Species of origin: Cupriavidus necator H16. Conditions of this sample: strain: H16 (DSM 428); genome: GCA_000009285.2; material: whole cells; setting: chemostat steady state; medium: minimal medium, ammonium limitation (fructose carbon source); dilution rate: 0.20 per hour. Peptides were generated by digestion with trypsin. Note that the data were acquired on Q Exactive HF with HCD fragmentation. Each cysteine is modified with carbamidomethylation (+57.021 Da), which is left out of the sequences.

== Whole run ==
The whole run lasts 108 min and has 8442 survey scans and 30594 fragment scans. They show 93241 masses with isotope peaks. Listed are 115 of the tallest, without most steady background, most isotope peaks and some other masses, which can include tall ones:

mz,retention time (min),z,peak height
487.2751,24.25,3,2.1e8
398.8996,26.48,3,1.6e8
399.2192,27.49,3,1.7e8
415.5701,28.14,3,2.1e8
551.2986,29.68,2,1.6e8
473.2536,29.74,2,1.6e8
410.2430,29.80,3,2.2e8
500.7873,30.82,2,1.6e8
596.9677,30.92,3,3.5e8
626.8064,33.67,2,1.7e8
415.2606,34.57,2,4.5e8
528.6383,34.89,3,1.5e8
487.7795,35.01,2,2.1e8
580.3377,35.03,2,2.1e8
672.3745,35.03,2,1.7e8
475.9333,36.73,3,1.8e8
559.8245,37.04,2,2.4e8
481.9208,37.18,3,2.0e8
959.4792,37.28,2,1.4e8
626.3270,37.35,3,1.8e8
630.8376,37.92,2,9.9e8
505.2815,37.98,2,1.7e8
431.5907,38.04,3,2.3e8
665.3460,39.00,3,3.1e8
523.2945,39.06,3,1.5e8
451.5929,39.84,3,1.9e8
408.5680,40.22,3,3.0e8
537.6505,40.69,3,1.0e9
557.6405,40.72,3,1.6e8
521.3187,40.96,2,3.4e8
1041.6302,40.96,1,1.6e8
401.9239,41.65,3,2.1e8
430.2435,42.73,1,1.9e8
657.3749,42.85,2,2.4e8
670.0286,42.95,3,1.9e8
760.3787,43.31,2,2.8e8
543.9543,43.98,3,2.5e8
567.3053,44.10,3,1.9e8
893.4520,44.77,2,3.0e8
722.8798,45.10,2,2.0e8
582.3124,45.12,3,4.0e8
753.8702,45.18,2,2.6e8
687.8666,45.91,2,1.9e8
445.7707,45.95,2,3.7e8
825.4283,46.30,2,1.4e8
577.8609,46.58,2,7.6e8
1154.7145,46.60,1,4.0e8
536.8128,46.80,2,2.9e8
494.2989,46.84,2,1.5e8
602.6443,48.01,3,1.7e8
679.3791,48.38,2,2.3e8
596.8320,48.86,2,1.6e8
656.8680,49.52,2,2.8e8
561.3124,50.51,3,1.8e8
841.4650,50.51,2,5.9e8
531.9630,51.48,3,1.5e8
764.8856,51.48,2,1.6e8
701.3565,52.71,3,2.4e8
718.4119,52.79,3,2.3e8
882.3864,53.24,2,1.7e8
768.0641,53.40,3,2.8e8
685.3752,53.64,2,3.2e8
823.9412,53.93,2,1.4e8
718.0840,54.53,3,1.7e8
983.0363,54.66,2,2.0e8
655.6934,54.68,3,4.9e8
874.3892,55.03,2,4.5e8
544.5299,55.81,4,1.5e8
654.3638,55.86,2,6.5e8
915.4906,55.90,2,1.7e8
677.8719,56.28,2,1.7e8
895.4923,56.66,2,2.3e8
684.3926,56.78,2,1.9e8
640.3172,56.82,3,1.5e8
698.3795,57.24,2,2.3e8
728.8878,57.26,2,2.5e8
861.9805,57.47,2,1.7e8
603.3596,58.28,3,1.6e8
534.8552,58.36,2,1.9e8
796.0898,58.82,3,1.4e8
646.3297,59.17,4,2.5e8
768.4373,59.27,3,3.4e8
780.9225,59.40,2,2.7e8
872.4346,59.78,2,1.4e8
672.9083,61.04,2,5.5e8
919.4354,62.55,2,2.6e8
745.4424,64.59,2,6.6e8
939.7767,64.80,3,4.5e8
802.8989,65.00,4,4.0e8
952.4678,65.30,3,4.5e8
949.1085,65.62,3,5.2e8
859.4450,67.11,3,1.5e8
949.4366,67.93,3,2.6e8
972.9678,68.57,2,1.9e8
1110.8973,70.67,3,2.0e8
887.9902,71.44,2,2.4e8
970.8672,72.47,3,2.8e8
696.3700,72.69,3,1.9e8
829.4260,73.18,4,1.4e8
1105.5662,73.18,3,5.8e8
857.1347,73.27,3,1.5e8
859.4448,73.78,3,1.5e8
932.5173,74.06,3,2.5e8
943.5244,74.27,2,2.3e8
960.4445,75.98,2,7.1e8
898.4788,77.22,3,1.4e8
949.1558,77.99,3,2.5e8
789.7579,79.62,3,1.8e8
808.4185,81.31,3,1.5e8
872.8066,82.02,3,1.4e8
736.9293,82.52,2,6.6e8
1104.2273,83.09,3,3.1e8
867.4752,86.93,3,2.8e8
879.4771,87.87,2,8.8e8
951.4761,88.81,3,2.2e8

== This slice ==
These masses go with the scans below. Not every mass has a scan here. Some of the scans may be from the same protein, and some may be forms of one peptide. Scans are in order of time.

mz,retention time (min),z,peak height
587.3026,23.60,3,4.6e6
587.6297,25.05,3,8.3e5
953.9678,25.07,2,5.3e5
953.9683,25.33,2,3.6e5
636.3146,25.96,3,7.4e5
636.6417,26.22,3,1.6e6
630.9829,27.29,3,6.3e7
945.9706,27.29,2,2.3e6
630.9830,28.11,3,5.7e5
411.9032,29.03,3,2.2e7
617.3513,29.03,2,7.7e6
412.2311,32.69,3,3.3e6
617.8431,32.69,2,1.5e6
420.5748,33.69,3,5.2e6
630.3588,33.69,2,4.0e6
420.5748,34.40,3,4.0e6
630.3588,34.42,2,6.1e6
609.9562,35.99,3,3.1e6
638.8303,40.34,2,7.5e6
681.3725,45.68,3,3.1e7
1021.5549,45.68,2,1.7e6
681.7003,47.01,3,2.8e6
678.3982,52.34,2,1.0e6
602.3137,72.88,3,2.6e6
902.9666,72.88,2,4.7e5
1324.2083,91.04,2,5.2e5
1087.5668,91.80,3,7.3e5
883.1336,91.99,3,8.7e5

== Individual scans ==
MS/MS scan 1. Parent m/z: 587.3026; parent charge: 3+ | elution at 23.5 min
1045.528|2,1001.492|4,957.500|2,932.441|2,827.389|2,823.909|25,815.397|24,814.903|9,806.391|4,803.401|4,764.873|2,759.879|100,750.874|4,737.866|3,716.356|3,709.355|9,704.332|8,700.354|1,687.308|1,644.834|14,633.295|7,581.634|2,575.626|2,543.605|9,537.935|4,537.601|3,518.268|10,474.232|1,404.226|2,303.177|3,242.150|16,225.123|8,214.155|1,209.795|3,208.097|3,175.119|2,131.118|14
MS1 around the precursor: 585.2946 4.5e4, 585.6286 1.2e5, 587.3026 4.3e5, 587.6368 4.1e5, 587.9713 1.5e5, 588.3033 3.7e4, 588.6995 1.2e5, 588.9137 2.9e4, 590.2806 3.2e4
Leading candidate: IQTESRLEVADNTGAR (firm)
Fragment assignments: [(175.119, "y1"), (214.155, "a2"), (225.123, "b2-NH3"), (242.150, "b2"), (303.177, "y3"), (404.226, "y4"), (474.232, "internal TESR"), (518.268, "y5"), (633.295, "y6"), (644.834, "y12++"), (687.308, "y7-NH3"), (700.354, "y13-H2O++"), (704.332, "y7"), (709.355, "y13++"), (750.874, "y14-H2O++"), (759.879, "y14++"), (803.401, "y8"), (814.903, "y15-H2O++"), (815.397, "y15-NH3++"), (823.909, "y15++"), (932.441, "y9"), (957.500, "b8"), (1045.528, "y10")]

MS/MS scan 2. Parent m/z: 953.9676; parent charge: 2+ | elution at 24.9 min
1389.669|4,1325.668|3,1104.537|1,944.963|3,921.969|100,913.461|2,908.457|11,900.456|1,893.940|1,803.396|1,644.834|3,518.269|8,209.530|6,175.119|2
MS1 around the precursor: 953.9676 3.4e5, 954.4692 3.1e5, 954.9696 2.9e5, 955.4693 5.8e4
Compared with scan 1, this peptide measures about 147.03 Da heavier. Recurring here: scan 1's y1, y5, y8 and y12++. Shifted by that mass: that scan's b8 to 1104.537 (b9 here).
Leading candidate: M[Oxidation]IQTESRLEVADNTGAR (good)
Fragment assignments: [(175.119, "y1"), (518.269, "y5"), (644.834, "y12++"), (803.396, "y8"), (921.969, "precursor-CH4SO++"), (944.963, "precursor-H2O++"), (1104.537, "b9"), (1325.668, "b12-CH4SO"), (1389.669, "b12")]

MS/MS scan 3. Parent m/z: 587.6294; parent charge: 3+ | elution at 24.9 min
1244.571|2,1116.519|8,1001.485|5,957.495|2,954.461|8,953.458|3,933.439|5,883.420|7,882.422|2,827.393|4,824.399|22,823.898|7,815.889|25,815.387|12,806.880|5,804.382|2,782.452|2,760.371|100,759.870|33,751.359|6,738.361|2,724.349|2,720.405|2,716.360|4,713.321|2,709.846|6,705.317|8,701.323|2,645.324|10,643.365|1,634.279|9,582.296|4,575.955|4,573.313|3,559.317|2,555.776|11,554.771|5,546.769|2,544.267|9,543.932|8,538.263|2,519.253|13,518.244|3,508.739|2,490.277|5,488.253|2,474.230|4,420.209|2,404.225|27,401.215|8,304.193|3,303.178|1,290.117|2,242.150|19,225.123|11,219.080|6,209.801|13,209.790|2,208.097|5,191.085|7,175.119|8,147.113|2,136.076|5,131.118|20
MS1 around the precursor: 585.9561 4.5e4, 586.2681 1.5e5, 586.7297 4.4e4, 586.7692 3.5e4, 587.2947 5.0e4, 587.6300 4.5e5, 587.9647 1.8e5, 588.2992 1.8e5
Against scan 1, this peptide measures about 0.98 Da heavier. Recurring here: that scan's b2, b8, y1, y3 and y4. Moved by the same mass, divided by the ion's charge: that scan's y5 to 519.253, y6 to 634.279, y7 to 705.317, y8 to 804.382, y12++ to 645.324.
Leading candidate: IQTESRLEVADN[Deamidated]TGAR (firm)
Fragment assignments: [(175.119, "y1"), (225.123, "b2-NH3"), (242.150, "b2"), (303.178, "y3"), (404.225, "y4"), (474.230, "internal TESR"), (519.253, "y5"), (634.279, "y6"), (645.324, "y12++"), (705.317, "y7"), (709.846, "y13++"), (751.359, "y14-H2O++"), (760.371, "y14++"), (804.382, "y8"), (815.387, "y15-H2O++"), (815.889, "y15-NH3++"), (824.399, "y15++"), (957.495, "b8")]

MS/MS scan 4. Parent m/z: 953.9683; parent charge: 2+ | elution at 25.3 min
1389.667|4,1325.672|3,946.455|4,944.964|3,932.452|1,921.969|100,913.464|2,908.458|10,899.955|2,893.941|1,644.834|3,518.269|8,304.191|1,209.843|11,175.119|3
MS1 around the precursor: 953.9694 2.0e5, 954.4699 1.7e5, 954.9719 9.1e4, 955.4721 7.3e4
The same precursor as scan 2 and at about the same time. Shared peaks include that scan's b12, y1, y5 and y12++.
Leading candidate: M[Oxidation]IQTESRLEVADNTGAR (good)
Fragment assignments: [(175.119, "y1"), (518.269, "y5"), (644.834, "y12++"), (921.969, "precursor-CH4SO++"), (932.452, "y9"), (944.964, "precursor-H2O++"), (1325.672, "b12-CH4SO"), (1389.667, "b12")]

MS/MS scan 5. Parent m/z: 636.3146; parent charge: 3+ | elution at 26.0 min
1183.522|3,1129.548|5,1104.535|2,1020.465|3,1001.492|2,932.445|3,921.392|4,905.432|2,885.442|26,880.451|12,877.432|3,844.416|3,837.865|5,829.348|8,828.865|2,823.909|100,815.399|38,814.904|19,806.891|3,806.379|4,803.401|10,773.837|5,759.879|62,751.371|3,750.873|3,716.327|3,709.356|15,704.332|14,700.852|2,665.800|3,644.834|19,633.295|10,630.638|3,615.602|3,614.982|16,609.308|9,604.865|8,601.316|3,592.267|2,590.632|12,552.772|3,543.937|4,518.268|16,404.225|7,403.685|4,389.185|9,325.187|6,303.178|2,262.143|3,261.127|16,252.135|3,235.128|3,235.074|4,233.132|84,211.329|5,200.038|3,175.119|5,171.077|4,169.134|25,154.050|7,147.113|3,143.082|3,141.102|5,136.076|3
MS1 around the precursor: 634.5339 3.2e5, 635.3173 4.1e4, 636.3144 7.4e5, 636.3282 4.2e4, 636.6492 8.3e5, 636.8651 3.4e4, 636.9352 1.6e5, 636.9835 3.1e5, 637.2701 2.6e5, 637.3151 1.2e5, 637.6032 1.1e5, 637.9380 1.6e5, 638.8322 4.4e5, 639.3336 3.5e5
Same neutral mass as scan 4, in a different charge state. Recurring here: that scan's y1, y5, y9 and y12++.
Leading candidate: M[Oxidation]IQTESRLEVADNTGAR (firm)
Fragment assignments: [(175.119, "y1"), (233.132, "a2"), (261.127, "b2"), (303.178, "y3"), (325.187, "b3-CH4SO"), (389.185, "b3"), (404.225, "y4"), (518.268, "y5"), (552.772, "b9++"), (601.316, "y11++"), (614.982, "precursor-CH4SO+++"), (630.638, "precursor-NH3+++"), (633.295, "y6"), (644.834, "y12++"), (704.332, "y7"), (709.356, "y13++"), (750.873, "y14-H2O++"), (751.371, "y14-NH3++"), (759.879, "y14++"), (803.401, "y8"), (814.904, "y15-H2O++"), (815.399, "y15-NH3++"), (823.909, "y15++"), (880.451, "y16++"), (932.445, "y9"), (1104.535, "b9")]

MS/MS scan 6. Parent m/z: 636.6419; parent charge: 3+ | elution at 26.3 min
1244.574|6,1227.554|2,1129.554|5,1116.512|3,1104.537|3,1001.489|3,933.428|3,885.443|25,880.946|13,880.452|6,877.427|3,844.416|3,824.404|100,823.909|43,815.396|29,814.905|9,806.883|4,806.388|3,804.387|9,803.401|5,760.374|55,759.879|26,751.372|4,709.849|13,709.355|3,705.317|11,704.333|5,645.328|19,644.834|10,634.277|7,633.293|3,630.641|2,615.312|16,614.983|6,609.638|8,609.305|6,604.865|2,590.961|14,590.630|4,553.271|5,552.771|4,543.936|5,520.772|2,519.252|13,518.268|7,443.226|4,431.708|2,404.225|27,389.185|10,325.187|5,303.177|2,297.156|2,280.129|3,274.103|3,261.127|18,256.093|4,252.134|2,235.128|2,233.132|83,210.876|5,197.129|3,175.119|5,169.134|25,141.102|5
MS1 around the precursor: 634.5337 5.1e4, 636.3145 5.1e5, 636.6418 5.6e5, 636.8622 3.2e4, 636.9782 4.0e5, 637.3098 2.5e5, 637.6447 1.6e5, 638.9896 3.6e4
Against scan 4, this peptide measures about 0.98 Da heavier. The peaks in common include that scan's y1. Moved by the same mass, divided by the ion's charge: scan 4's y5 to 519.252, y9 to 933.428, y12++ to 645.328.
Leading candidate: M[Oxidation]IQTESRLEVADN[Deamidated]TGAR (firm)
Fragment assignments: [(175.119, "y1"), (197.129, "b2-CH4SO"), (233.132, "a2"), (256.093, "internal N[Deamidated]TG-H2O"), (261.127, "b2"), (274.103, "internal N[Deamidated]TG"), (303.177, "y3"), (325.187, "b3-CH4SO"), (389.185, "b3"), (404.225, "y4"), (431.708, "b7++"), (519.252, "y5"), (552.771, "b9++"), (553.271, "b9++ M+1"), (615.312, "precursor-CH4SO+++"), (630.641, "precursor-H2O+++"), (634.277, "y6"), (645.328, "y12++"), (705.317, "y7"), (709.849, "y13++"), (751.372, "y14-H2O++"), (760.374, "y14++"), (804.387, "y8"), (815.396, "y15-H2O++"), (824.404, "y15++"), (880.946, "y16++"), (933.428, "y9"), (1104.537, "b9")]

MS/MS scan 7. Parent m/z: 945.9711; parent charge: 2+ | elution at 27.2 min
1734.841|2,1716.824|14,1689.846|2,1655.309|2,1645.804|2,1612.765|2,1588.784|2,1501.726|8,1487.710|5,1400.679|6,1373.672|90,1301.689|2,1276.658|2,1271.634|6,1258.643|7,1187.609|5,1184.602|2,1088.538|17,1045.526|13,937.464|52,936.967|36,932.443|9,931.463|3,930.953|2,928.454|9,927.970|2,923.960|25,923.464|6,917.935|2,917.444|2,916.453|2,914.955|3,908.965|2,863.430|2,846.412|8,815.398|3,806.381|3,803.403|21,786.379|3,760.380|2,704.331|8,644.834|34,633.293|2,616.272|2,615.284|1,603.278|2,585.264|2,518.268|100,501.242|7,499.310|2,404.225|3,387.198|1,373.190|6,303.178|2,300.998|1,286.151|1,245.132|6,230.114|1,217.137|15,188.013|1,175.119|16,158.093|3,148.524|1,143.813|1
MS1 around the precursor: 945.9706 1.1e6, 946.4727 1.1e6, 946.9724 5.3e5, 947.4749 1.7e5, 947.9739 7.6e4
Compared with scan 2, the neutral mass is about 15.99 Da lighter. Recurring here: that scan's y1, y5, y8 and y12++. Moved by the same mass: that scan's b9 to 1088.538, b12 to 1373.672.
Leading candidate: MIQTESRLEVADNTGAR (firm)
Fragment assignments: [(158.093, "y1-NH3"), (175.119, "y1"), (217.137, "a2"), (230.114, "internal QT"), (245.132, "b2"), (286.151, "y3-NH3"), (303.178, "y3"), (373.190, "b3"), (387.198, "y4-NH3"), (404.225, "y4"), (501.242, "y5-NH3"), (518.268, "y5"), (585.264, "b5-H2O"), (603.278, "b5"), (615.284, "y6-H2O"), (616.272, "y6-NH3"), (633.293, "y6"), (644.834, "y12++"), (704.331, "y7"), (786.379, "y8-NH3"), (803.403, "y8"), (815.398, "y15-NH3++"), (846.412, "b7"), (932.443, "y9"), (936.967, "precursor-H2O++"), (937.464, "precursor-NH3++"), (1045.526, "y10"), (1088.538, "b9"), (1184.602, "y11-NH3"), (1187.609, "b10"), (1258.643, "b11"), (1271.634, "y12-NH3"), (1373.672, "b12"), (1400.679, "y13-NH3"), (1487.710, "b13"), (1501.726, "y14-NH3"), (1716.824, "b16")]

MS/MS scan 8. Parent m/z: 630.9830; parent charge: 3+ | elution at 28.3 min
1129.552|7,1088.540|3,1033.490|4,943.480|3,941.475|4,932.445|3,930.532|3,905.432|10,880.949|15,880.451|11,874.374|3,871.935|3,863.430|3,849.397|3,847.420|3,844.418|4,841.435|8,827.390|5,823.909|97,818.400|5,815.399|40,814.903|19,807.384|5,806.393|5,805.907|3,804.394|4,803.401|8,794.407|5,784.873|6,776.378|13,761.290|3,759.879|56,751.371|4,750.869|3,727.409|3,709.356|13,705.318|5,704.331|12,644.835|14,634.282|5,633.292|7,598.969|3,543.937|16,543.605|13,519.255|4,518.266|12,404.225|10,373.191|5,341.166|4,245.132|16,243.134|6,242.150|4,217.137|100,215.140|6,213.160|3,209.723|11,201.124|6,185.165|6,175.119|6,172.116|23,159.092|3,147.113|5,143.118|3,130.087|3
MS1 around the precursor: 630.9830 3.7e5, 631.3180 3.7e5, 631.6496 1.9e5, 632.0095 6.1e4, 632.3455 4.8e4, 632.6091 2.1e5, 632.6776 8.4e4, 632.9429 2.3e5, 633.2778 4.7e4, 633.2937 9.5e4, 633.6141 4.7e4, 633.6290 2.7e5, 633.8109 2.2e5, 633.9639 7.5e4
Same neutral mass as scan 7, at another charge. Shared peaks include scan 7's y1, y4, y5, y6, y7, y8, y9 and y12++.
Leading candidate: MIQTESRLEVADNTGAR (firm)
Fragment assignments: [(175.119, "y1"), (215.140, "internal LE-CO"), (217.137, "a2"), (242.150, "internal IQ"), (243.134, "internal LE"), (245.132, "b2"), (373.191, "b3"), (404.225, "y4"), (518.266, "y5"), (633.292, "y6"), (644.835, "y12++"), (704.331, "y7"), (709.356, "y13++"), (750.869, "y14-H2O++"), (751.371, "y14-NH3++"), (759.879, "y14++"), (803.401, "y8"), (814.903, "y15-H2O++"), (815.399, "y15-NH3++"), (823.909, "y15++"), (871.935, "y16-NH3++"), (880.451, "y16++"), (880.949, "y16++ M+1"), (932.445, "y9"), (1088.540, "b9")]

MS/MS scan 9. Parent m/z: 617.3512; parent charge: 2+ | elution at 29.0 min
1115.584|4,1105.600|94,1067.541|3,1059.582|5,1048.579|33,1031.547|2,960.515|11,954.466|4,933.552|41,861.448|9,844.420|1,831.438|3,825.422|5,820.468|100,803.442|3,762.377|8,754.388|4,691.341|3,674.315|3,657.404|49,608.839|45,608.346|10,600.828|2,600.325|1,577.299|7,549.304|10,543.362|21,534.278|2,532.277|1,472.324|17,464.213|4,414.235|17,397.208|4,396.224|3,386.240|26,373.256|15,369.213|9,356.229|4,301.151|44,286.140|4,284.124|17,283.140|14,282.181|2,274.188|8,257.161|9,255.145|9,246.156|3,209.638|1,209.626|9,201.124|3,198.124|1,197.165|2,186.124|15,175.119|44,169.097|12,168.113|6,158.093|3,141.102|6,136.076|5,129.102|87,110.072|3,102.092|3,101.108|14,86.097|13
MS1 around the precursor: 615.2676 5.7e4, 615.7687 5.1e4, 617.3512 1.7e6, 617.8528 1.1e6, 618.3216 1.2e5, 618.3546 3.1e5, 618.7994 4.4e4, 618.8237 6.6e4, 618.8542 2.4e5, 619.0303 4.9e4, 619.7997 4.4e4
Leading candidate: KGDIYNAVVVR (firm)
Fragment assignments: [(86.097, "immonium L/I"), (101.108, "a1"), (136.076, "immonium Y"), (158.093, "y1-NH3"), (168.113, "b2-H2O"), (169.097, "b2-NH3"), (175.119, "y1"), (186.124, "b2"), (257.161, "y2-NH3"), (274.188, "y2"), (283.140, "b3-H2O"), (284.124, "b3-NH3"), (286.140, "internal GDI"), (301.151, "b3"), (356.229, "y3-NH3"), (373.256, "y3"), (386.240, "a4"), (396.224, "b4-H2O"), (397.208, "b4-NH3"), (414.235, "b4"), (472.324, "y4"), (543.362, "y5"), (549.304, "a5"), (577.299, "b5"), (608.346, "precursor-H2O++"), (608.839, "precursor-NH3++"), (657.404, "y6"), (674.315, "b6-NH3"), (691.341, "b6"), (762.377, "b7"), (803.442, "y7-NH3"), (820.468, "y7"), (844.420, "b8-NH3"), (861.448, "b8"), (933.552, "y8"), (960.515, "b9"), (1031.547, "y9-NH3"), (1048.579, "y9"), (1059.582, "b10"), (1105.600, "y10")]

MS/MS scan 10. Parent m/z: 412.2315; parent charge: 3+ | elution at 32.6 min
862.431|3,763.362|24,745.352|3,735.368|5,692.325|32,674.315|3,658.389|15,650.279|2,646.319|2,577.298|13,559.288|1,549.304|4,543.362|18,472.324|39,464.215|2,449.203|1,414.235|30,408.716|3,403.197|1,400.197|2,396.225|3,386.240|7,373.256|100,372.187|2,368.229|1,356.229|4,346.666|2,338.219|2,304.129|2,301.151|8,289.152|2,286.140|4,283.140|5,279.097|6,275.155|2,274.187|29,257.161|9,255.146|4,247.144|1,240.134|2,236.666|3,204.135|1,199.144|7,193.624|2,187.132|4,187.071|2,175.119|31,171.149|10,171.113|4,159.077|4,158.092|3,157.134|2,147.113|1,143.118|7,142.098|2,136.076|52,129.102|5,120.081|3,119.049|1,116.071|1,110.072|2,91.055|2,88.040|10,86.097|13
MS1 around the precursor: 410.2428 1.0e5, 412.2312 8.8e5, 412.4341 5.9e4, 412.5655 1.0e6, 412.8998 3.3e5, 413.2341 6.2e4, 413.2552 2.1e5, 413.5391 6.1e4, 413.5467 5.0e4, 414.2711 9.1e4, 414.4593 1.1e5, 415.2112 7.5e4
Relative to scan 9, the neutral mass is about 0.98 Da heavier. Shared peaks include scan 9's b3, b4, b5, y1, y2, y3, y4 and y5. Shifted by that mass: that scan's b6 to 692.325, b7 to 763.362, b8 to 862.431, y6 to 658.389.
Leading candidate: KGDIYN[Deamidated]AVVVR (firm)
Fragment assignments: [(86.097, "immonium L/I"), (88.040, "immonium D"), (136.076, "immonium Y"), (143.118, "internal AV-CO"), (158.092, "y1-NH3"), (159.077, "internal N[Deamidated]A-CO"), (171.113, "internal AV"), (171.149, "internal VV-CO"), (175.119, "y1"), (187.071, "internal N[Deamidated]A"), (187.132, "y3++"), (199.144, "internal VV"), (236.666, "y4++"), (257.161, "y2-NH3"), (274.187, "y2"), (279.097, "internal YN[Deamidated]"), (283.140, "b3-H2O"), (286.140, "internal GDI"), (289.152, "b5++"), (301.151, "b3"), (346.666, "b6++"), (356.229, "y3-NH3"), (373.256, "y3"), (386.240, "a4"), (396.225, "b4-H2O"), (414.235, "b4"), (449.203, "internal GDIY"), (472.324, "y4"), (543.362, "y5"), (549.304, "a5"), (559.288, "b5-H2O"), (577.298, "b5"), (658.389, "y6"), (674.315, "b6-H2O"), (692.325, "b6"), (735.368, "a7"), (745.352, "b7-H2O"), (763.362, "b7"), (862.431, "b8")]

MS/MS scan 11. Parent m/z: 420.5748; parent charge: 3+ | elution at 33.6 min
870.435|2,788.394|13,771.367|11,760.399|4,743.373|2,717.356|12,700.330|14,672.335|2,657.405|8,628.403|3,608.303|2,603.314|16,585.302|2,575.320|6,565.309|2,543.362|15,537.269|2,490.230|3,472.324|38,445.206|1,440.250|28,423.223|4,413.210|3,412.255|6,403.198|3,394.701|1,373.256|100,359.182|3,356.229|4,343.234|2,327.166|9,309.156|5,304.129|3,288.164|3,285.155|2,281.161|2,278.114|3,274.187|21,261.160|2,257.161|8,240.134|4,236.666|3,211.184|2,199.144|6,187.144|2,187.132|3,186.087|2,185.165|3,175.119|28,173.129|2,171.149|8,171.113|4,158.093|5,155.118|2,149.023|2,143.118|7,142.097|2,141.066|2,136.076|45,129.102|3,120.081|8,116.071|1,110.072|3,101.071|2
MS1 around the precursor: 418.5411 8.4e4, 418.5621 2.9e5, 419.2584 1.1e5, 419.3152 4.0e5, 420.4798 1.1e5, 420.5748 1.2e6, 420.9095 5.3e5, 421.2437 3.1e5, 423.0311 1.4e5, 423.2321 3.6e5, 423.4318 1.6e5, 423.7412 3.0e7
Relative to scan 9, the neutral mass is about 26.01 Da heavier. Recurring here: scan 9's y1, y2, y3, y4, y5 and y6. Moved by the same mass: that scan's b3 to 327.166, b4 to 440.250, b5 to 603.314, b6 to 717.356, b7 to 788.394.
Leading candidate: [Delta:H(2)C(2)]-KGDIYNAVVVR (good)
Fragment assignments: [(136.076, "immonium Y"), (143.118, "internal AV-CO"), (155.118, "b1"), (158.093, "y1-NH3"), (171.113, "internal AV"), (171.149, "internal VV-CO"), (175.119, "y1"), (186.087, "internal NA"), (187.132, "y3++"), (199.144, "internal VV"), (236.666, "y4++"), (257.161, "y2-NH3"), (274.187, "y2"), (278.114, "internal YN"), (285.155, "internal NAV"), (309.156, "b3-H2O"), (327.166, "b3"), (356.229, "y3-NH3"), (359.182, "b6++"), (373.256, "y3"), (394.701, "b7++"), (412.255, "a4"), (423.223, "b4-NH3"), (440.250, "b4"), (472.324, "y4"), (543.362, "y5"), (575.320, "a5"), (585.302, "b5-H2O"), (603.314, "b5"), (657.405, "y6"), (700.330, "b6-NH3"), (717.356, "b6"), (760.399, "a7"), (771.367, "b7-NH3"), (788.394, "b7"), (870.435, "b8-NH3")]

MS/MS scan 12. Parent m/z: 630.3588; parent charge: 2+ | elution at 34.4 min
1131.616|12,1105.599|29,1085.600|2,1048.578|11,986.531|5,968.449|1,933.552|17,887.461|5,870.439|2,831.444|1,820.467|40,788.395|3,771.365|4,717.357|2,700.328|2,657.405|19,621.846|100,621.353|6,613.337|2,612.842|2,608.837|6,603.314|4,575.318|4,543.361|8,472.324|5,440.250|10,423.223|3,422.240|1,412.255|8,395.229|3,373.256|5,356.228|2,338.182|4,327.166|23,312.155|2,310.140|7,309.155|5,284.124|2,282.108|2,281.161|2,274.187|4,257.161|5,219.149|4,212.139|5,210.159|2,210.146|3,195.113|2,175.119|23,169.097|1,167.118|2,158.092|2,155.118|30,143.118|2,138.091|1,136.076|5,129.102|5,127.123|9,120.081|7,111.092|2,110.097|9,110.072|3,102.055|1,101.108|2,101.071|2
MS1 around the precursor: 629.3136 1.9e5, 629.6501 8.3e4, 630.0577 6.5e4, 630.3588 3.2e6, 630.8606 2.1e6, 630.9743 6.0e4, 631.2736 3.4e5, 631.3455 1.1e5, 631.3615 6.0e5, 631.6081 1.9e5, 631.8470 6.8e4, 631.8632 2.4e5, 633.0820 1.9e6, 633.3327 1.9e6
Same neutral mass as scan 11, at another charge. Recurring here: that scan's b6, b7, y1, y2, y3, y4, y5 and y6.
Leading candidate: [Delta:H(2)C(2)]-KGDIYNAVVVR (good)
Fragment assignments: [(101.108, "immonium K"), (127.123, "a1"), (136.076, "immonium Y"), (155.118, "b1"), (158.092, "y1-NH3"), (175.119, "y1"), (195.113, "b2-NH3"), (212.139, "b2"), (257.161, "y2-NH3"), (274.187, "y2"), (309.155, "b3-H2O"), (310.140, "b3-NH3"), (327.166, "b3"), (356.228, "y3-NH3"), (373.256, "y3"), (412.255, "a4"), (422.240, "b4-H2O"), (423.223, "b4-NH3"), (440.250, "b4"), (472.324, "y4"), (543.361, "y5"), (575.318, "a5"), (603.314, "b5"), (621.353, "precursor-H2O++"), (621.846, "precursor-NH3++"), (657.405, "y6"), (700.328, "b6-NH3"), (717.357, "b6"), (771.365, "b7-NH3"), (788.395, "b7"), (820.467, "y7"), (870.439, "b8-NH3"), (887.461, "b8"), (933.552, "y8"), (986.531, "b9"), (1048.578, "y9"), (1085.600, "b10"), (1105.599, "y10")]

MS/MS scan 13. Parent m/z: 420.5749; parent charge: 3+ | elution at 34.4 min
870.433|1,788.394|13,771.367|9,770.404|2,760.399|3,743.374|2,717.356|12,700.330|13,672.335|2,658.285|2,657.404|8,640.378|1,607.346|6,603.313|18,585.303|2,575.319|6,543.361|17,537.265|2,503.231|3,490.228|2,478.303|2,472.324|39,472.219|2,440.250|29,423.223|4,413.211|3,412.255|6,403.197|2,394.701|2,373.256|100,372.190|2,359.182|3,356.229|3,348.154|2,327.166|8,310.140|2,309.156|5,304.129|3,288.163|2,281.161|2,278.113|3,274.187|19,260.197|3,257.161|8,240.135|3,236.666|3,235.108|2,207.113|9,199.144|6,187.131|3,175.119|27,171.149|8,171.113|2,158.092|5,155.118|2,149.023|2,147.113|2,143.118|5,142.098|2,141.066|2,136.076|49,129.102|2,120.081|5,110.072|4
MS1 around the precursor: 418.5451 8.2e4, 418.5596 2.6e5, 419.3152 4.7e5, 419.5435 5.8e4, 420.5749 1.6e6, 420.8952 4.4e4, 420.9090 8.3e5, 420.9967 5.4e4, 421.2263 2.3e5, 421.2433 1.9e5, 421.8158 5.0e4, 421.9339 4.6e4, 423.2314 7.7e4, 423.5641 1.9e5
Same neutral mass as scan 12, in a different charge state and at about the same time. The peaks in common include that scan's b6, b7, y1, y2, y3, y4, y5 and y6.
Leading candidate: [Delta:H(2)C(2)]-KGDIYNAVVVR (good)
Fragment assignments: [(136.076, "immonium Y"), (143.118, "internal AV-CO"), (155.118, "b1"), (158.092, "y1-NH3"), (171.113, "internal AV"), (171.149, "internal VV-CO"), (175.119, "y1"), (187.131, "y3++"), (199.144, "internal VV"), (236.666, "y4++"), (257.161, "y2-NH3"), (274.187, "y2"), (278.113, "internal YN"), (309.156, "b3-H2O"), (310.140, "b3-NH3"), (327.166, "b3"), (356.229, "y3-NH3"), (359.182, "b6++"), (373.256, "y3"), (394.701, "b7++"), (412.255, "a4"), (423.223, "b4-NH3"), (440.250, "b4"), (472.324, "y4"), (543.361, "y5"), (575.319, "a5"), (585.303, "b5-H2O"), (603.313, "b5"), (640.378, "y6-NH3"), (657.404, "y6"), (700.330, "b6-NH3"), (717.356, "b6"), (760.399, "a7"), (771.367, "b7-NH3"), (788.394, "b7"), (870.433, "b8-NH3")]

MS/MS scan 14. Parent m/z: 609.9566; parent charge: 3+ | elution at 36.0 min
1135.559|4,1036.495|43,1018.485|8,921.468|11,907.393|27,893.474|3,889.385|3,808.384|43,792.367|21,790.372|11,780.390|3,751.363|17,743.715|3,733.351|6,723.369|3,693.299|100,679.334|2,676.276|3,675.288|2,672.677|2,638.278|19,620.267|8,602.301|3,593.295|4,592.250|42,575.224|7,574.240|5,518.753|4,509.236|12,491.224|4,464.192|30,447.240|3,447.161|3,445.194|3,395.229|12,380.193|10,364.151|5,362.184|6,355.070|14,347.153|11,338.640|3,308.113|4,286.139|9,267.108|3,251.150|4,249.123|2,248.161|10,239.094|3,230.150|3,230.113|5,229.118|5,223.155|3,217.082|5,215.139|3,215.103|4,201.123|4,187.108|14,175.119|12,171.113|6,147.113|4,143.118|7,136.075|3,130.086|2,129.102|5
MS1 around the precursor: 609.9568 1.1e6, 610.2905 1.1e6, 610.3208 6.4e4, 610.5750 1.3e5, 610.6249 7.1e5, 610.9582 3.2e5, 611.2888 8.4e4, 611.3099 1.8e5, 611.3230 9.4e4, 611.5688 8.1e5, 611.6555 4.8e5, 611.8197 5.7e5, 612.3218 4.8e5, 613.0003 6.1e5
Leading candidate: ELHEELGLDVTQCER (firm)
Fragment assignments: [(143.118, "internal LG-CO"), (171.113, "internal LG"), (175.119, "y1"), (187.108, "internal DV-CO"), (201.123, "internal VT"), (215.103, "internal DV"), (215.139, "a2"), (223.155, "internal LH-CO"), (229.118, "internal LD"), (230.113, "internal TQ"), (251.150, "internal LH"), (267.108, "internal HE"), (286.139, "internal GLD"), (338.640, "y5-NH3++"), (347.153, "y5++"), (362.184, "b3-H2O"), (380.193, "b3"), (445.194, "y7-H2O++"), (447.161, "y3-NH3"), (464.192, "y3"), (491.224, "b4-H2O"), (509.236, "b4"), (518.753, "b9++"), (574.240, "y4-H2O"), (575.224, "y4-NH3"), (592.250, "y4"), (620.267, "b5-H2O"), (638.278, "b5"), (675.288, "y5-H2O"), (676.276, "y5-NH3"), (693.299, "y5"), (723.369, "a6"), (733.351, "b6-H2O"), (751.363, "b6"), (780.390, "a7"), (790.372, "b7-H2O"), (792.367, "y6"), (808.384, "b7"), (889.385, "y7-H2O"), (893.474, "a8"), (907.393, "y7"), (921.468, "b8"), (1018.485, "b9-H2O"), (1036.495, "b9"), (1135.559, "b10")]

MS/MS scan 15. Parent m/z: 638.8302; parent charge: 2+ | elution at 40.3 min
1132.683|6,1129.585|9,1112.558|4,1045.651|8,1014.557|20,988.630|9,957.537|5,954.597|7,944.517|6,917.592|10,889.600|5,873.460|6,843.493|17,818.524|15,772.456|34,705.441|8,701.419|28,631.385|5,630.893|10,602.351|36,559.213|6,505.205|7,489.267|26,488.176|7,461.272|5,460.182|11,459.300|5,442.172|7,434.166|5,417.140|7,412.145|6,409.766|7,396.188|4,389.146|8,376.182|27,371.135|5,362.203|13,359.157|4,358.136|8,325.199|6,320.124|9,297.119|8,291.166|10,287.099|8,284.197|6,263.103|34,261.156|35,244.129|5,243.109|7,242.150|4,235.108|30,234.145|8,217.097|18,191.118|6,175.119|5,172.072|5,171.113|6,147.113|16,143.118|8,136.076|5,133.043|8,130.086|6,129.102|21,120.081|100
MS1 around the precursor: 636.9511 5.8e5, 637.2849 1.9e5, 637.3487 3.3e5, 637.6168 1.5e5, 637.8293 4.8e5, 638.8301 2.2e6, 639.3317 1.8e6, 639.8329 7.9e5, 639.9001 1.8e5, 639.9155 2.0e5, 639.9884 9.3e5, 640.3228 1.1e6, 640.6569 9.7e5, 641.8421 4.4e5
Leading candidate: FDGNAAVLLN[Deamidated]NK (good)
Fragment assignments: [(120.081, "immonium F"), (129.102, "y1-H2O"), (130.086, "y1-NH3"), (143.118, "internal AV-CO"), (147.113, "y1"), (171.113, "internal AV"), (172.072, "internal GN"), (235.108, "a2"), (242.150, "internal AAV"), (243.109, "internal GNA"), (244.129, "y2-NH3"), (261.156, "y2"), (263.103, "b2"), (284.197, "internal AVL"), (287.099, "internal DGN"), (320.124, "b3"), (358.136, "internal DGNA"), (359.157, "y3-NH3"), (376.182, "y3"), (417.140, "b4-NH3"), (434.166, "b4"), (488.176, "b5-NH3"), (489.267, "y4"), (505.205, "b5"), (559.213, "b6-NH3"), (602.351, "y5"), (701.419, "y6"), (772.456, "y7"), (843.493, "y8"), (957.537, "y9"), (1014.557, "y10"), (1129.585, "y11")]

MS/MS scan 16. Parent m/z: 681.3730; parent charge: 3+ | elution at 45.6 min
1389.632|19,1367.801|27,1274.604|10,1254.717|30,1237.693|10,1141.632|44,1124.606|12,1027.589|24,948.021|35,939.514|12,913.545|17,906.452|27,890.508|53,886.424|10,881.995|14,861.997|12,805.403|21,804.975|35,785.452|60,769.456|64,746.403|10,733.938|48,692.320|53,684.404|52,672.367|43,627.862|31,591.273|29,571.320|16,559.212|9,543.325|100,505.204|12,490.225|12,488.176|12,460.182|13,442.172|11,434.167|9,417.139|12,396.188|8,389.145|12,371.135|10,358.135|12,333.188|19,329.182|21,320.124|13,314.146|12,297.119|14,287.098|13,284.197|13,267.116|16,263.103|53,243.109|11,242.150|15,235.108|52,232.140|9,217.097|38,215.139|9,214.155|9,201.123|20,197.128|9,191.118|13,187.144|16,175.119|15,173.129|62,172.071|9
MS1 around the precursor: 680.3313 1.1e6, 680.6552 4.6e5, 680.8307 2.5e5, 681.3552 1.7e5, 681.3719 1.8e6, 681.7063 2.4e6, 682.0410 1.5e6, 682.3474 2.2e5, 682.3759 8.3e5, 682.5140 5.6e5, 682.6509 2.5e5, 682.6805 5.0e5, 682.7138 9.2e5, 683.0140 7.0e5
Against scan 15, the neutral mass is about 765.45 Da heavier. The peaks in common include scan 15's b2, b3, b4 and b5. Shifted by that mass: that scan's y3 to 1141.632 (y10 here), y4 to 1254.717 (y11 here), y5 to 1367.801 (y12 here).
Leading candidate: FDGNAAVLLNNKLEPIGTR (firm)
Fragment assignments: [(172.071, "internal GN"), (175.119, "y1"), (235.108, "a2"), (242.150, "internal AAV"), (243.109, "internal GNA"), (263.103, "b2"), (284.197, "internal AVL"), (287.098, "internal DGN"), (314.146, "internal GNAA"), (320.124, "b3"), (333.188, "y3"), (358.135, "internal DGNA"), (417.139, "b4-NH3"), (434.167, "b4"), (488.176, "b5-NH3"), (505.204, "b5"), (543.325, "y5"), (559.212, "b6-NH3"), (571.320, "y10++"), (627.862, "y11++"), (672.367, "y6"), (684.404, "y12++"), (733.938, "y13++"), (769.456, "y14++"), (785.452, "y7"), (804.975, "y15++"), (861.997, "y16++"), (881.995, "y17-NH3++"), (890.508, "y17++"), (913.545, "y8"), (939.514, "y18-NH3++"), (948.021, "y18++"), (1027.589, "y9"), (1124.606, "y10-NH3"), (1141.632, "y10"), (1237.693, "y11-NH3"), (1254.717, "y11"), (1367.801, "y12")]

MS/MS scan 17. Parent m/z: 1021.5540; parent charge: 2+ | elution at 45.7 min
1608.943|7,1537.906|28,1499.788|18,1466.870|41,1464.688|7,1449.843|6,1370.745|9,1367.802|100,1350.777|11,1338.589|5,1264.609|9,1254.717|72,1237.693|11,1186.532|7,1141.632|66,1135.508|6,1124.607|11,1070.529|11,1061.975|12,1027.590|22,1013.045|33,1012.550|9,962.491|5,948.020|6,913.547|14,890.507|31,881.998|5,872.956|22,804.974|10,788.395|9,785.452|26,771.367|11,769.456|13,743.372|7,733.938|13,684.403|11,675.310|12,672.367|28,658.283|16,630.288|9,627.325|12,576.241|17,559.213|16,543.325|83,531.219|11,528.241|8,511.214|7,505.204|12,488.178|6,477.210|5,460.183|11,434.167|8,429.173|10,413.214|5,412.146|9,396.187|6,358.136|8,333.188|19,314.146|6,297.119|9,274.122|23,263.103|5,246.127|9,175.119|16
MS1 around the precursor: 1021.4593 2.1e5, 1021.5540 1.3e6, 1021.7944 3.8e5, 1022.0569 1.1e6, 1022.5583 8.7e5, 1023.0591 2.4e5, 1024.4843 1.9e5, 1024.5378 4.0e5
Same neutral mass as scan 16, at another charge and at about the same time. The peaks in common include that scan's y11, y12, y12++, y13++, y14++, y15++, y17++ and y18++.
Leading candidate: FDGNAAVLLNNKLEPIGTR (firm)
Fragment assignments: [(175.119, "y1"), (263.103, "b2"), (314.146, "internal GNAA"), (333.188, "y3"), (358.136, "internal DGNA"), (434.167, "b4"), (477.210, "a5"), (488.178, "b5-NH3"), (505.204, "b5"), (543.325, "y5"), (559.213, "b6-NH3"), (576.241, "b6"), (658.283, "b7-NH3"), (672.367, "y6"), (675.310, "b7"), (684.403, "y12++"), (733.938, "y13++"), (769.456, "y14++"), (771.367, "b8-NH3"), (785.452, "y7"), (788.395, "b8"), (804.974, "y15++"), (881.998, "y17-NH3++"), (890.507, "y17++"), (913.547, "y8"), (948.020, "y18++"), (1012.550, "precursor-H2O++"), (1013.045, "precursor-NH3++"), (1027.590, "y9"), (1124.607, "y10-NH3"), (1141.632, "y10"), (1237.693, "y11-NH3"), (1254.717, "y11"), (1350.777, "y12-NH3"), (1367.802, "y12"), (1370.745, "b13"), (1449.843, "y13-NH3"), (1466.870, "y13"), (1499.788, "b14"), (1537.906, "y14"), (1608.943, "y15")]

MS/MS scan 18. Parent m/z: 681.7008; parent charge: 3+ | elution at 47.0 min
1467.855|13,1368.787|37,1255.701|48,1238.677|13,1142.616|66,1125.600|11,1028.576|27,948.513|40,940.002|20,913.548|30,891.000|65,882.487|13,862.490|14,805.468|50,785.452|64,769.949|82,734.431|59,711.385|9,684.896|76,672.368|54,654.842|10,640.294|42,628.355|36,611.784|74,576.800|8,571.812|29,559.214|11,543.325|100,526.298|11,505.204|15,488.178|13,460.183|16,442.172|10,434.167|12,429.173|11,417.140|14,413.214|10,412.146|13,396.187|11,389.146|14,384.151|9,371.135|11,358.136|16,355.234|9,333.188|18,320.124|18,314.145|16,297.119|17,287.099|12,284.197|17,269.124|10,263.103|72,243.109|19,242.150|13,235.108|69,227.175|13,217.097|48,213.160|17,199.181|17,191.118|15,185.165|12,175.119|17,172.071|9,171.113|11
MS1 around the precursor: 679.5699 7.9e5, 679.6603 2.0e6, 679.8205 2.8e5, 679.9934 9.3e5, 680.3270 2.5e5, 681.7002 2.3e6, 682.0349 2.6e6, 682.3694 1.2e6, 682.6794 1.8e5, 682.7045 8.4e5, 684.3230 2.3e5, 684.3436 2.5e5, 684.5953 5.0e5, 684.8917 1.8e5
Relative to scan 16, this peptide measures about 0.98 Da heavier. Recurring here: scan 16's b4, b5, y1, y3, y5, y6, y7 and y8. Moved by the same mass, divided by the ion's charge: scan 16's y9 to 1028.576, y10 to 1142.616, y10++ to 571.812, y11 to 1255.701, y11++ to 628.355.
Leading candidate: FDGNAAVLLNN[Deamidated]KLEPIGTR (firm)
Fragment assignments: [(171.113, "internal AV"), (172.071, "internal GN"), (175.119, "y1"), (185.165, "internal VL-CO"), (199.181, "internal LL-CO"), (213.160, "internal VL"), (227.175, "internal LL"), (235.108, "a2"), (242.150, "internal AAV"), (243.109, "internal GNA"), (263.103, "b2"), (284.197, "internal AVL"), (287.099, "internal DGN"), (314.145, "internal GNAA"), (320.124, "b3"), (333.188, "y3"), (355.234, "internal AAVL"), (358.136, "internal DGNA"), (417.140, "b4-NH3"), (434.167, "b4"), (488.178, "b5-NH3"), (505.204, "b5"), (526.298, "y5-NH3"), (543.325, "y5"), (559.214, "b6-NH3"), (571.812, "y10++"), (628.355, "y11++"), (672.368, "y6"), (684.896, "y12++"), (734.431, "y13++"), (769.949, "y14++"), (785.452, "y7"), (805.468, "y15++"), (862.490, "y16++"), (882.487, "y17-NH3++"), (891.000, "y17++"), (913.548, "y8"), (940.002, "y18-NH3++"), (948.513, "y18++"), (1028.576, "y9"), (1125.600, "y10-NH3"), (1142.616, "y10"), (1238.677, "y11-NH3"), (1255.701, "y11"), (1368.787, "y12"), (1467.855, "y13")]

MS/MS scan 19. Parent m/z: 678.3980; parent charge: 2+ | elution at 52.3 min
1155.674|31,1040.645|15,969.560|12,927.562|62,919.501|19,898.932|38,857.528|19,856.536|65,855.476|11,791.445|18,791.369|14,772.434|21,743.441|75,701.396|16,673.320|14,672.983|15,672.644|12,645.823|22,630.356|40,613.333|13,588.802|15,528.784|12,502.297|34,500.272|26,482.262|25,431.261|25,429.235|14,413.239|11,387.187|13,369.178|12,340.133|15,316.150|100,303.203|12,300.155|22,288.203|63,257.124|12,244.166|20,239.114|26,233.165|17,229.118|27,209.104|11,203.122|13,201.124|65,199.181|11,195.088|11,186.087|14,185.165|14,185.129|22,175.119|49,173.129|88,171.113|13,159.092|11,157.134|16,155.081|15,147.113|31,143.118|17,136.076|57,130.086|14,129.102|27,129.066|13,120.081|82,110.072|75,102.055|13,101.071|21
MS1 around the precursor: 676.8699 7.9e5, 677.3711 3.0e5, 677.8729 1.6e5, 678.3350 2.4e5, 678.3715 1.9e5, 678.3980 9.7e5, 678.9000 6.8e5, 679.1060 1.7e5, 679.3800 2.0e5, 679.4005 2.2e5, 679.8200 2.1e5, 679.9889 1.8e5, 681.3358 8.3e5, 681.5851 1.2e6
Leading candidate: SLDLALLQAGAGVK (firm)
Fragment assignments: [(101.071, "immonium Q"), (129.066, "internal AG"), (129.102, "y1-H2O"), (130.086, "y1-NH3"), (147.113, "y1"), (157.134, "internal LA-CO"), (173.129, "a2"), (185.129, "internal LA"), (186.087, "internal GAG"), (201.124, "b2"), (229.118, "internal LD"), (257.124, "internal QAG"), (300.155, "internal DLA"), (303.203, "y3"), (316.150, "b3"), (413.239, "internal LDLA"), (429.235, "b4"), (431.261, "y5"), (482.262, "b5-H2O"), (500.272, "b5"), (502.297, "y6"), (613.333, "y7-NH3"), (630.356, "y7"), (743.441, "y8"), (927.562, "y10"), (1040.645, "y11"), (1155.674, "y12")]

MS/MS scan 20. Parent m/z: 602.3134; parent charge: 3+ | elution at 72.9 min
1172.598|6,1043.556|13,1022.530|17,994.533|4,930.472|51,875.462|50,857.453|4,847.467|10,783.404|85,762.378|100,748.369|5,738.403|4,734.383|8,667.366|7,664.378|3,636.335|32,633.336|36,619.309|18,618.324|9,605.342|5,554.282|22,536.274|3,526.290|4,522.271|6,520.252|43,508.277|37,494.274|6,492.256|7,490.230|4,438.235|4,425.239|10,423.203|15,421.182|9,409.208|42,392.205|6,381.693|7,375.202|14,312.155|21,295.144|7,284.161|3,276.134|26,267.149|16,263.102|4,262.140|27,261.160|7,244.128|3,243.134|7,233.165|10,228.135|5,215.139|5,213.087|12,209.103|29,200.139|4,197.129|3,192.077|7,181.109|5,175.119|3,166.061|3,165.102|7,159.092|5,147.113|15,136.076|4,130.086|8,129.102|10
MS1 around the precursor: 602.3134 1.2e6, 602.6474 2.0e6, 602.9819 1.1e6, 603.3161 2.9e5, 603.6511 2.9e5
Leading candidate: AHPDVLELFFQVFDK (firm)
Fragment assignments: [(129.102, "y1-H2O"), (130.086, "y1-NH3"), (147.113, "y1"), (181.109, "a2"), (200.139, "internal QV-CO"), (209.103, "b2"), (213.087, "internal PD"), (215.139, "internal LE-CO"), (228.135, "internal QV"), (233.165, "internal LF-CO"), (243.134, "internal LE"), (244.128, "y2-H2O"), (261.160, "internal LF"), (262.140, "y2"), (263.102, "internal FD"), (267.149, "internal FF-CO"), (276.134, "internal FQ"), (295.144, "internal FF"), (312.155, "internal PDV"), (375.202, "internal FQV"), (381.693, "b7++"), (392.205, "y6++"), (409.208, "y3"), (421.182, "b4"), (423.203, "internal FFQ"), (425.239, "internal PDVL"), (438.235, "b8++"), (490.230, "internal QVFD"), (492.256, "a5"), (508.277, "y4"), (520.252, "b5"), (522.271, "internal FFQV"), (554.282, "internal PDVLE"), (605.342, "a6"), (618.324, "y5-H2O"), (619.309, "y5-NH3"), (633.336, "b6"), (636.335, "y5"), (667.366, "internal PDVLEL"), (734.383, "a7"), (762.378, "b7"), (783.404, "y6"), (847.467, "a8"), (857.453, "b8-H2O"), (875.462, "b8"), (930.472, "y7"), (994.533, "a9"), (1022.530, "b9"), (1043.556, "y8"), (1172.598, "y9")]

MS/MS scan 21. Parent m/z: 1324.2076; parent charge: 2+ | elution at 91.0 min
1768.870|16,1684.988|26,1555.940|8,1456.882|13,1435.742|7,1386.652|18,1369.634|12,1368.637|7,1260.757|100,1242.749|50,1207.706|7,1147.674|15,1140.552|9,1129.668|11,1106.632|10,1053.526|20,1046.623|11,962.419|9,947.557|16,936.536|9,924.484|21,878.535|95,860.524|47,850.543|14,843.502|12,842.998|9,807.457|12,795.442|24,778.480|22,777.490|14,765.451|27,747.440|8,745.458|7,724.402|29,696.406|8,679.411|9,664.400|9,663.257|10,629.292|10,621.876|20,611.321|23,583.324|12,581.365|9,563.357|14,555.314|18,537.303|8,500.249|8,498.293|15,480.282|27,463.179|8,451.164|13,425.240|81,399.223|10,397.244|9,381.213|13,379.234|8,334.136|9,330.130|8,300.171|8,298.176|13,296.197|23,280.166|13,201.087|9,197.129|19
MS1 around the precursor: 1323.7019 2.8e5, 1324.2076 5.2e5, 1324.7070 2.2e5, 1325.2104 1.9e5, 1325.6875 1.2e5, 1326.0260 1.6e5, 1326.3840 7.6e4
Leading candidate: TPVTVGPLLPATIPVVEWLAEESGNG selected as M+1 (firm)
Fragment assignments: [(197.129, "internal PV"), (201.087, "internal AE"), (280.166, "b3-H2O"), (296.197, "internal PVV"), (298.176, "b3"), (300.171, "internal WL"), (330.130, "internal AEE"), (334.136, "y4"), (381.213, "b4-H2O"), (397.244, "internal PVTV"), (399.223, "b4"), (425.240, "internal PVVE"), (463.179, "y5"), (480.282, "b5-H2O"), (498.293, "b5"), (500.249, "internal EWLA"), (537.303, "b6-H2O"), (555.314, "b6"), (611.321, "internal PVVEW"), (663.257, "y7"), (724.402, "internal PVVEWL"), (747.440, "b8-H2O"), (765.451, "b8"), (850.543, "a9"), (860.524, "b9-H2O"), (878.535, "b9"), (962.419, "y9"), (1046.623, "b11"), (1129.668, "b12-H2O"), (1147.674, "b12"), (1242.749, "b13-H2O"), (1260.757, "b13"), (1368.637, "y13-H2O"), (1369.634, "y13-NH3"), (1386.652, "y13"), (1456.882, "b15"), (1555.940, "b16"), (1684.988, "b17"), (1768.870, "y17")]

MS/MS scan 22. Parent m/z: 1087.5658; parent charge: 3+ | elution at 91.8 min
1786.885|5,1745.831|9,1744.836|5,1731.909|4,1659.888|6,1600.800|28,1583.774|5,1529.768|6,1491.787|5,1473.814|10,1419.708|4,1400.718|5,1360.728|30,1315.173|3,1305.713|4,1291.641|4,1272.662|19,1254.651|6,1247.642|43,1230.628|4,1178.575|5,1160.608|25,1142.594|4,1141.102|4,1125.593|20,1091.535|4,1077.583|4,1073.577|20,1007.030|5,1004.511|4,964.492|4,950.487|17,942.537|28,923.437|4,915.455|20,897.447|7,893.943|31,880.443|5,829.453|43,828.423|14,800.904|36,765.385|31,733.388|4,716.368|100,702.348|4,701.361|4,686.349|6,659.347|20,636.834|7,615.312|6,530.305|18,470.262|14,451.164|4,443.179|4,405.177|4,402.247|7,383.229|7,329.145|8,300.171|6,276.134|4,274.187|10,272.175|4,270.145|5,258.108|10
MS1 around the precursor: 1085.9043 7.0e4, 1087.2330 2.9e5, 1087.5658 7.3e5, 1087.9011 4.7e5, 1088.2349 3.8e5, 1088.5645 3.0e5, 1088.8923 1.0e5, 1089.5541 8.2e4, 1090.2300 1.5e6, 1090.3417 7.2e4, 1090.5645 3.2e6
Leading candidate: TPALSPNFSPLFQEAWLLSSMLLGEQQVR selected as M+1 (good)
Fragment assignments: [(258.108, "internal QE"), (270.145, "b3"), (272.175, "internal WL-CO"), (274.187, "y2"), (276.134, "internal FQ"), (300.171, "internal WL"), (329.145, "internal QEA"), (383.229, "b4"), (402.247, "y3"), (405.177, "internal FQE"), (470.262, "b5"), (530.305, "y4"), (615.312, "internal PLFQE"), (659.347, "y5"), (686.349, "internal PLFQEA"), (716.368, "y6"), (828.423, "b8"), (829.453, "y7"), (897.447, "b9-H2O"), (915.455, "b9"), (942.537, "y8"), (1073.577, "y9"), (1125.593, "b11"), (1142.594, "y10-H2O"), (1160.608, "y10"), (1247.642, "y11"), (1254.651, "b12-H2O"), (1272.662, "b12"), (1360.728, "y12"), (1400.718, "b13"), (1473.814, "y13"), (1529.768, "b14"), (1583.774, "b15-NH3"), (1600.800, "b15"), (1659.888, "y14"), (1786.885, "b16")]

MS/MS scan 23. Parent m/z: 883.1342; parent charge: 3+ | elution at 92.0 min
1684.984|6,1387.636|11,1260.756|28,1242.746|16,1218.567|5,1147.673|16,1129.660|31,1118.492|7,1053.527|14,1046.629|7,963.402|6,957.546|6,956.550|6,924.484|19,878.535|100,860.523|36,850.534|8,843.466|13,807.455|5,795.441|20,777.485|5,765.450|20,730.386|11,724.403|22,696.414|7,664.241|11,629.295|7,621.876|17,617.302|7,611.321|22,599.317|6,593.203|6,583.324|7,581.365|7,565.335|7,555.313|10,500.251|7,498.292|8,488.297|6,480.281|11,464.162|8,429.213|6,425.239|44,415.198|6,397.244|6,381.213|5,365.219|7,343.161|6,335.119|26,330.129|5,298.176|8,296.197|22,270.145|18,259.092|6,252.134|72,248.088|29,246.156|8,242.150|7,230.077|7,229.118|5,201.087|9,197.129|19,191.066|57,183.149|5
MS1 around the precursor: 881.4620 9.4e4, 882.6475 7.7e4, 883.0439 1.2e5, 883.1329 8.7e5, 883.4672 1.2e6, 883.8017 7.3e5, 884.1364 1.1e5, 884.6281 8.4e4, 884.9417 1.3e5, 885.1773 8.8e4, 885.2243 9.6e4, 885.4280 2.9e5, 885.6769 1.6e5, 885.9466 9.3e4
Leading candidate: TPVTVGPLLPATIPVVEWLAEESGN[Deamidated]G (good)
Fragment assignments: [(191.066, "y2"), (197.129, "internal PV"), (201.087, "internal AE"), (229.118, "internal VE"), (230.077, "y3-H2O"), (248.088, "y3"), (252.134, "internal PAT-H2O"), (259.092, "internal EE"), (270.145, "internal PAT"), (296.197, "internal PVV"), (298.176, "b3"), (330.129, "internal AEE"), (335.119, "y4"), (381.213, "b4-H2O"), (397.244, "internal PVTV"), (415.198, "internal VEW"), (425.239, "internal PVVE"), (429.213, "internal EWL"), (464.162, "y5"), (480.281, "b5-H2O"), (498.292, "b5"), (500.251, "internal EWLA"), (555.313, "b6"), (593.203, "y6"), (611.321, "internal PVVEW"), (664.241, "y7"), (724.403, "internal PVVEWL"), (765.450, "b8"), (850.534, "a9"), (860.523, "b9-H2O"), (878.535, "b9"), (963.402, "y9"), (1046.629, "b11"), (1129.660, "b12-H2O"), (1147.673, "b12"), (1242.746, "b13-H2O"), (1260.756, "b13"), (1387.636, "y13"), (1684.984, "b17")]

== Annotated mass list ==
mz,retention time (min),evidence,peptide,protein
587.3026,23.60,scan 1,IQTESRLEVADNTGAR,rplN
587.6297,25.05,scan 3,IQTESRLEVADN[Deamidated]TGAR,rplN
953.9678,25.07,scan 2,M[Oxidation]IQTESRLEVADNTGAR,rplN
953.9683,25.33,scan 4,M[Oxidation]IQTESRLEVADNTGAR,rplN
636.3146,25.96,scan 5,M[Oxidation]IQTESRLEVADNTGAR,rplN
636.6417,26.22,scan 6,M[Oxidation]IQTESRLEVADN[Deamidated]TGAR,rplN
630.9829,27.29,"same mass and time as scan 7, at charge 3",MIQTESRLEVADNTGAR,rplN
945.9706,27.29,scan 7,MIQTESRLEVADNTGAR,rplN
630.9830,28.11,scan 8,MIQTESRLEVADNTGAR,rplN
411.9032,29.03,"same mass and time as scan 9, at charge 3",KGDIYNAVVVR,rplN
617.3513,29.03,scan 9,KGDIYNAVVVR,rplN
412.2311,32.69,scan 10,KGDIYN[Deamidated]AVVVR,rplN
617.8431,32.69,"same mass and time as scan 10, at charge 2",KGDIYN[Deamidated]AVVVR,rplN
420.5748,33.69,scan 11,[Delta:H(2)C(2)]-KGDIYNAVVVR,rplN
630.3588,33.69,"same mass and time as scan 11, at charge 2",[Delta:H(2)C(2)]-KGDIYNAVVVR,rplN
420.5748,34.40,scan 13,[Delta:H(2)C(2)]-KGDIYNAVVVR,rplN
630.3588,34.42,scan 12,[Delta:H(2)C(2)]-KGDIYNAVVVR,rplN
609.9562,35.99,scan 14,ELHEELGLDVTQCER,8-oxo-dGTP diphosphatase (Q0K6N6)
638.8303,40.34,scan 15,FDGNAAVLLN[Deamidated]NK,rplN
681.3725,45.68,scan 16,FDGNAAVLLNNKLEPIGTR,rplN
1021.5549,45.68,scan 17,FDGNAAVLLNNKLEPIGTR,rplN
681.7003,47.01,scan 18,FDGNAAVLLNN[Deamidated]KLEPIGTR,rplN
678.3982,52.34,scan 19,SLDLALLQAGAGVK,clpB2
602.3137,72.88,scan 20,AHPDVLELFFQVFDK,clpB2
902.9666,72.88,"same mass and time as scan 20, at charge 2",AHPDVLELFFQVFDK,clpB2
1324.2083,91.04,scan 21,TPVTVGPLLPATIPVVEWLAEESGNG selected as M+1,8-oxo-dGTP diphosphatase (Q0K6N6)
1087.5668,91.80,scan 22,TPALSPNFSPLFQEAWLLSSMLLGEQQVR selected as M+1,clpB2
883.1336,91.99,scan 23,TPVTVGPLLPATIPVVEWLAEESGN[Deamidated]G,8-oxo-dGTP diphosphatase (Q0K6N6)

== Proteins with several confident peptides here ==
- Scans 1, 2, 3, 4, 5, 6, 7, 8, 9, 10, 11, 12, 13, 15, 16, 17 and 18: 5 peptides of Large ribosomal subunit protein uL14 (rplN, Q0K629). These scans cover residues 1-17, 54-64 and 79-97 of its 122 residues.
- Scans 14, 21 and 23: 2 peptides of 8-oxo-dGTP diphosphatase (H16_A3261, Q0K6N6). These scans cover residues 69-83 and 123-148 of its 148 residues.
- Scans 19, 20 and 22: 3 peptides of ATP-dependent protease Clp, ATPase subunit (clpB2, Q0JYG4). These scans cover residues 84-112, 269-282 and 719-733 of its 906 residues.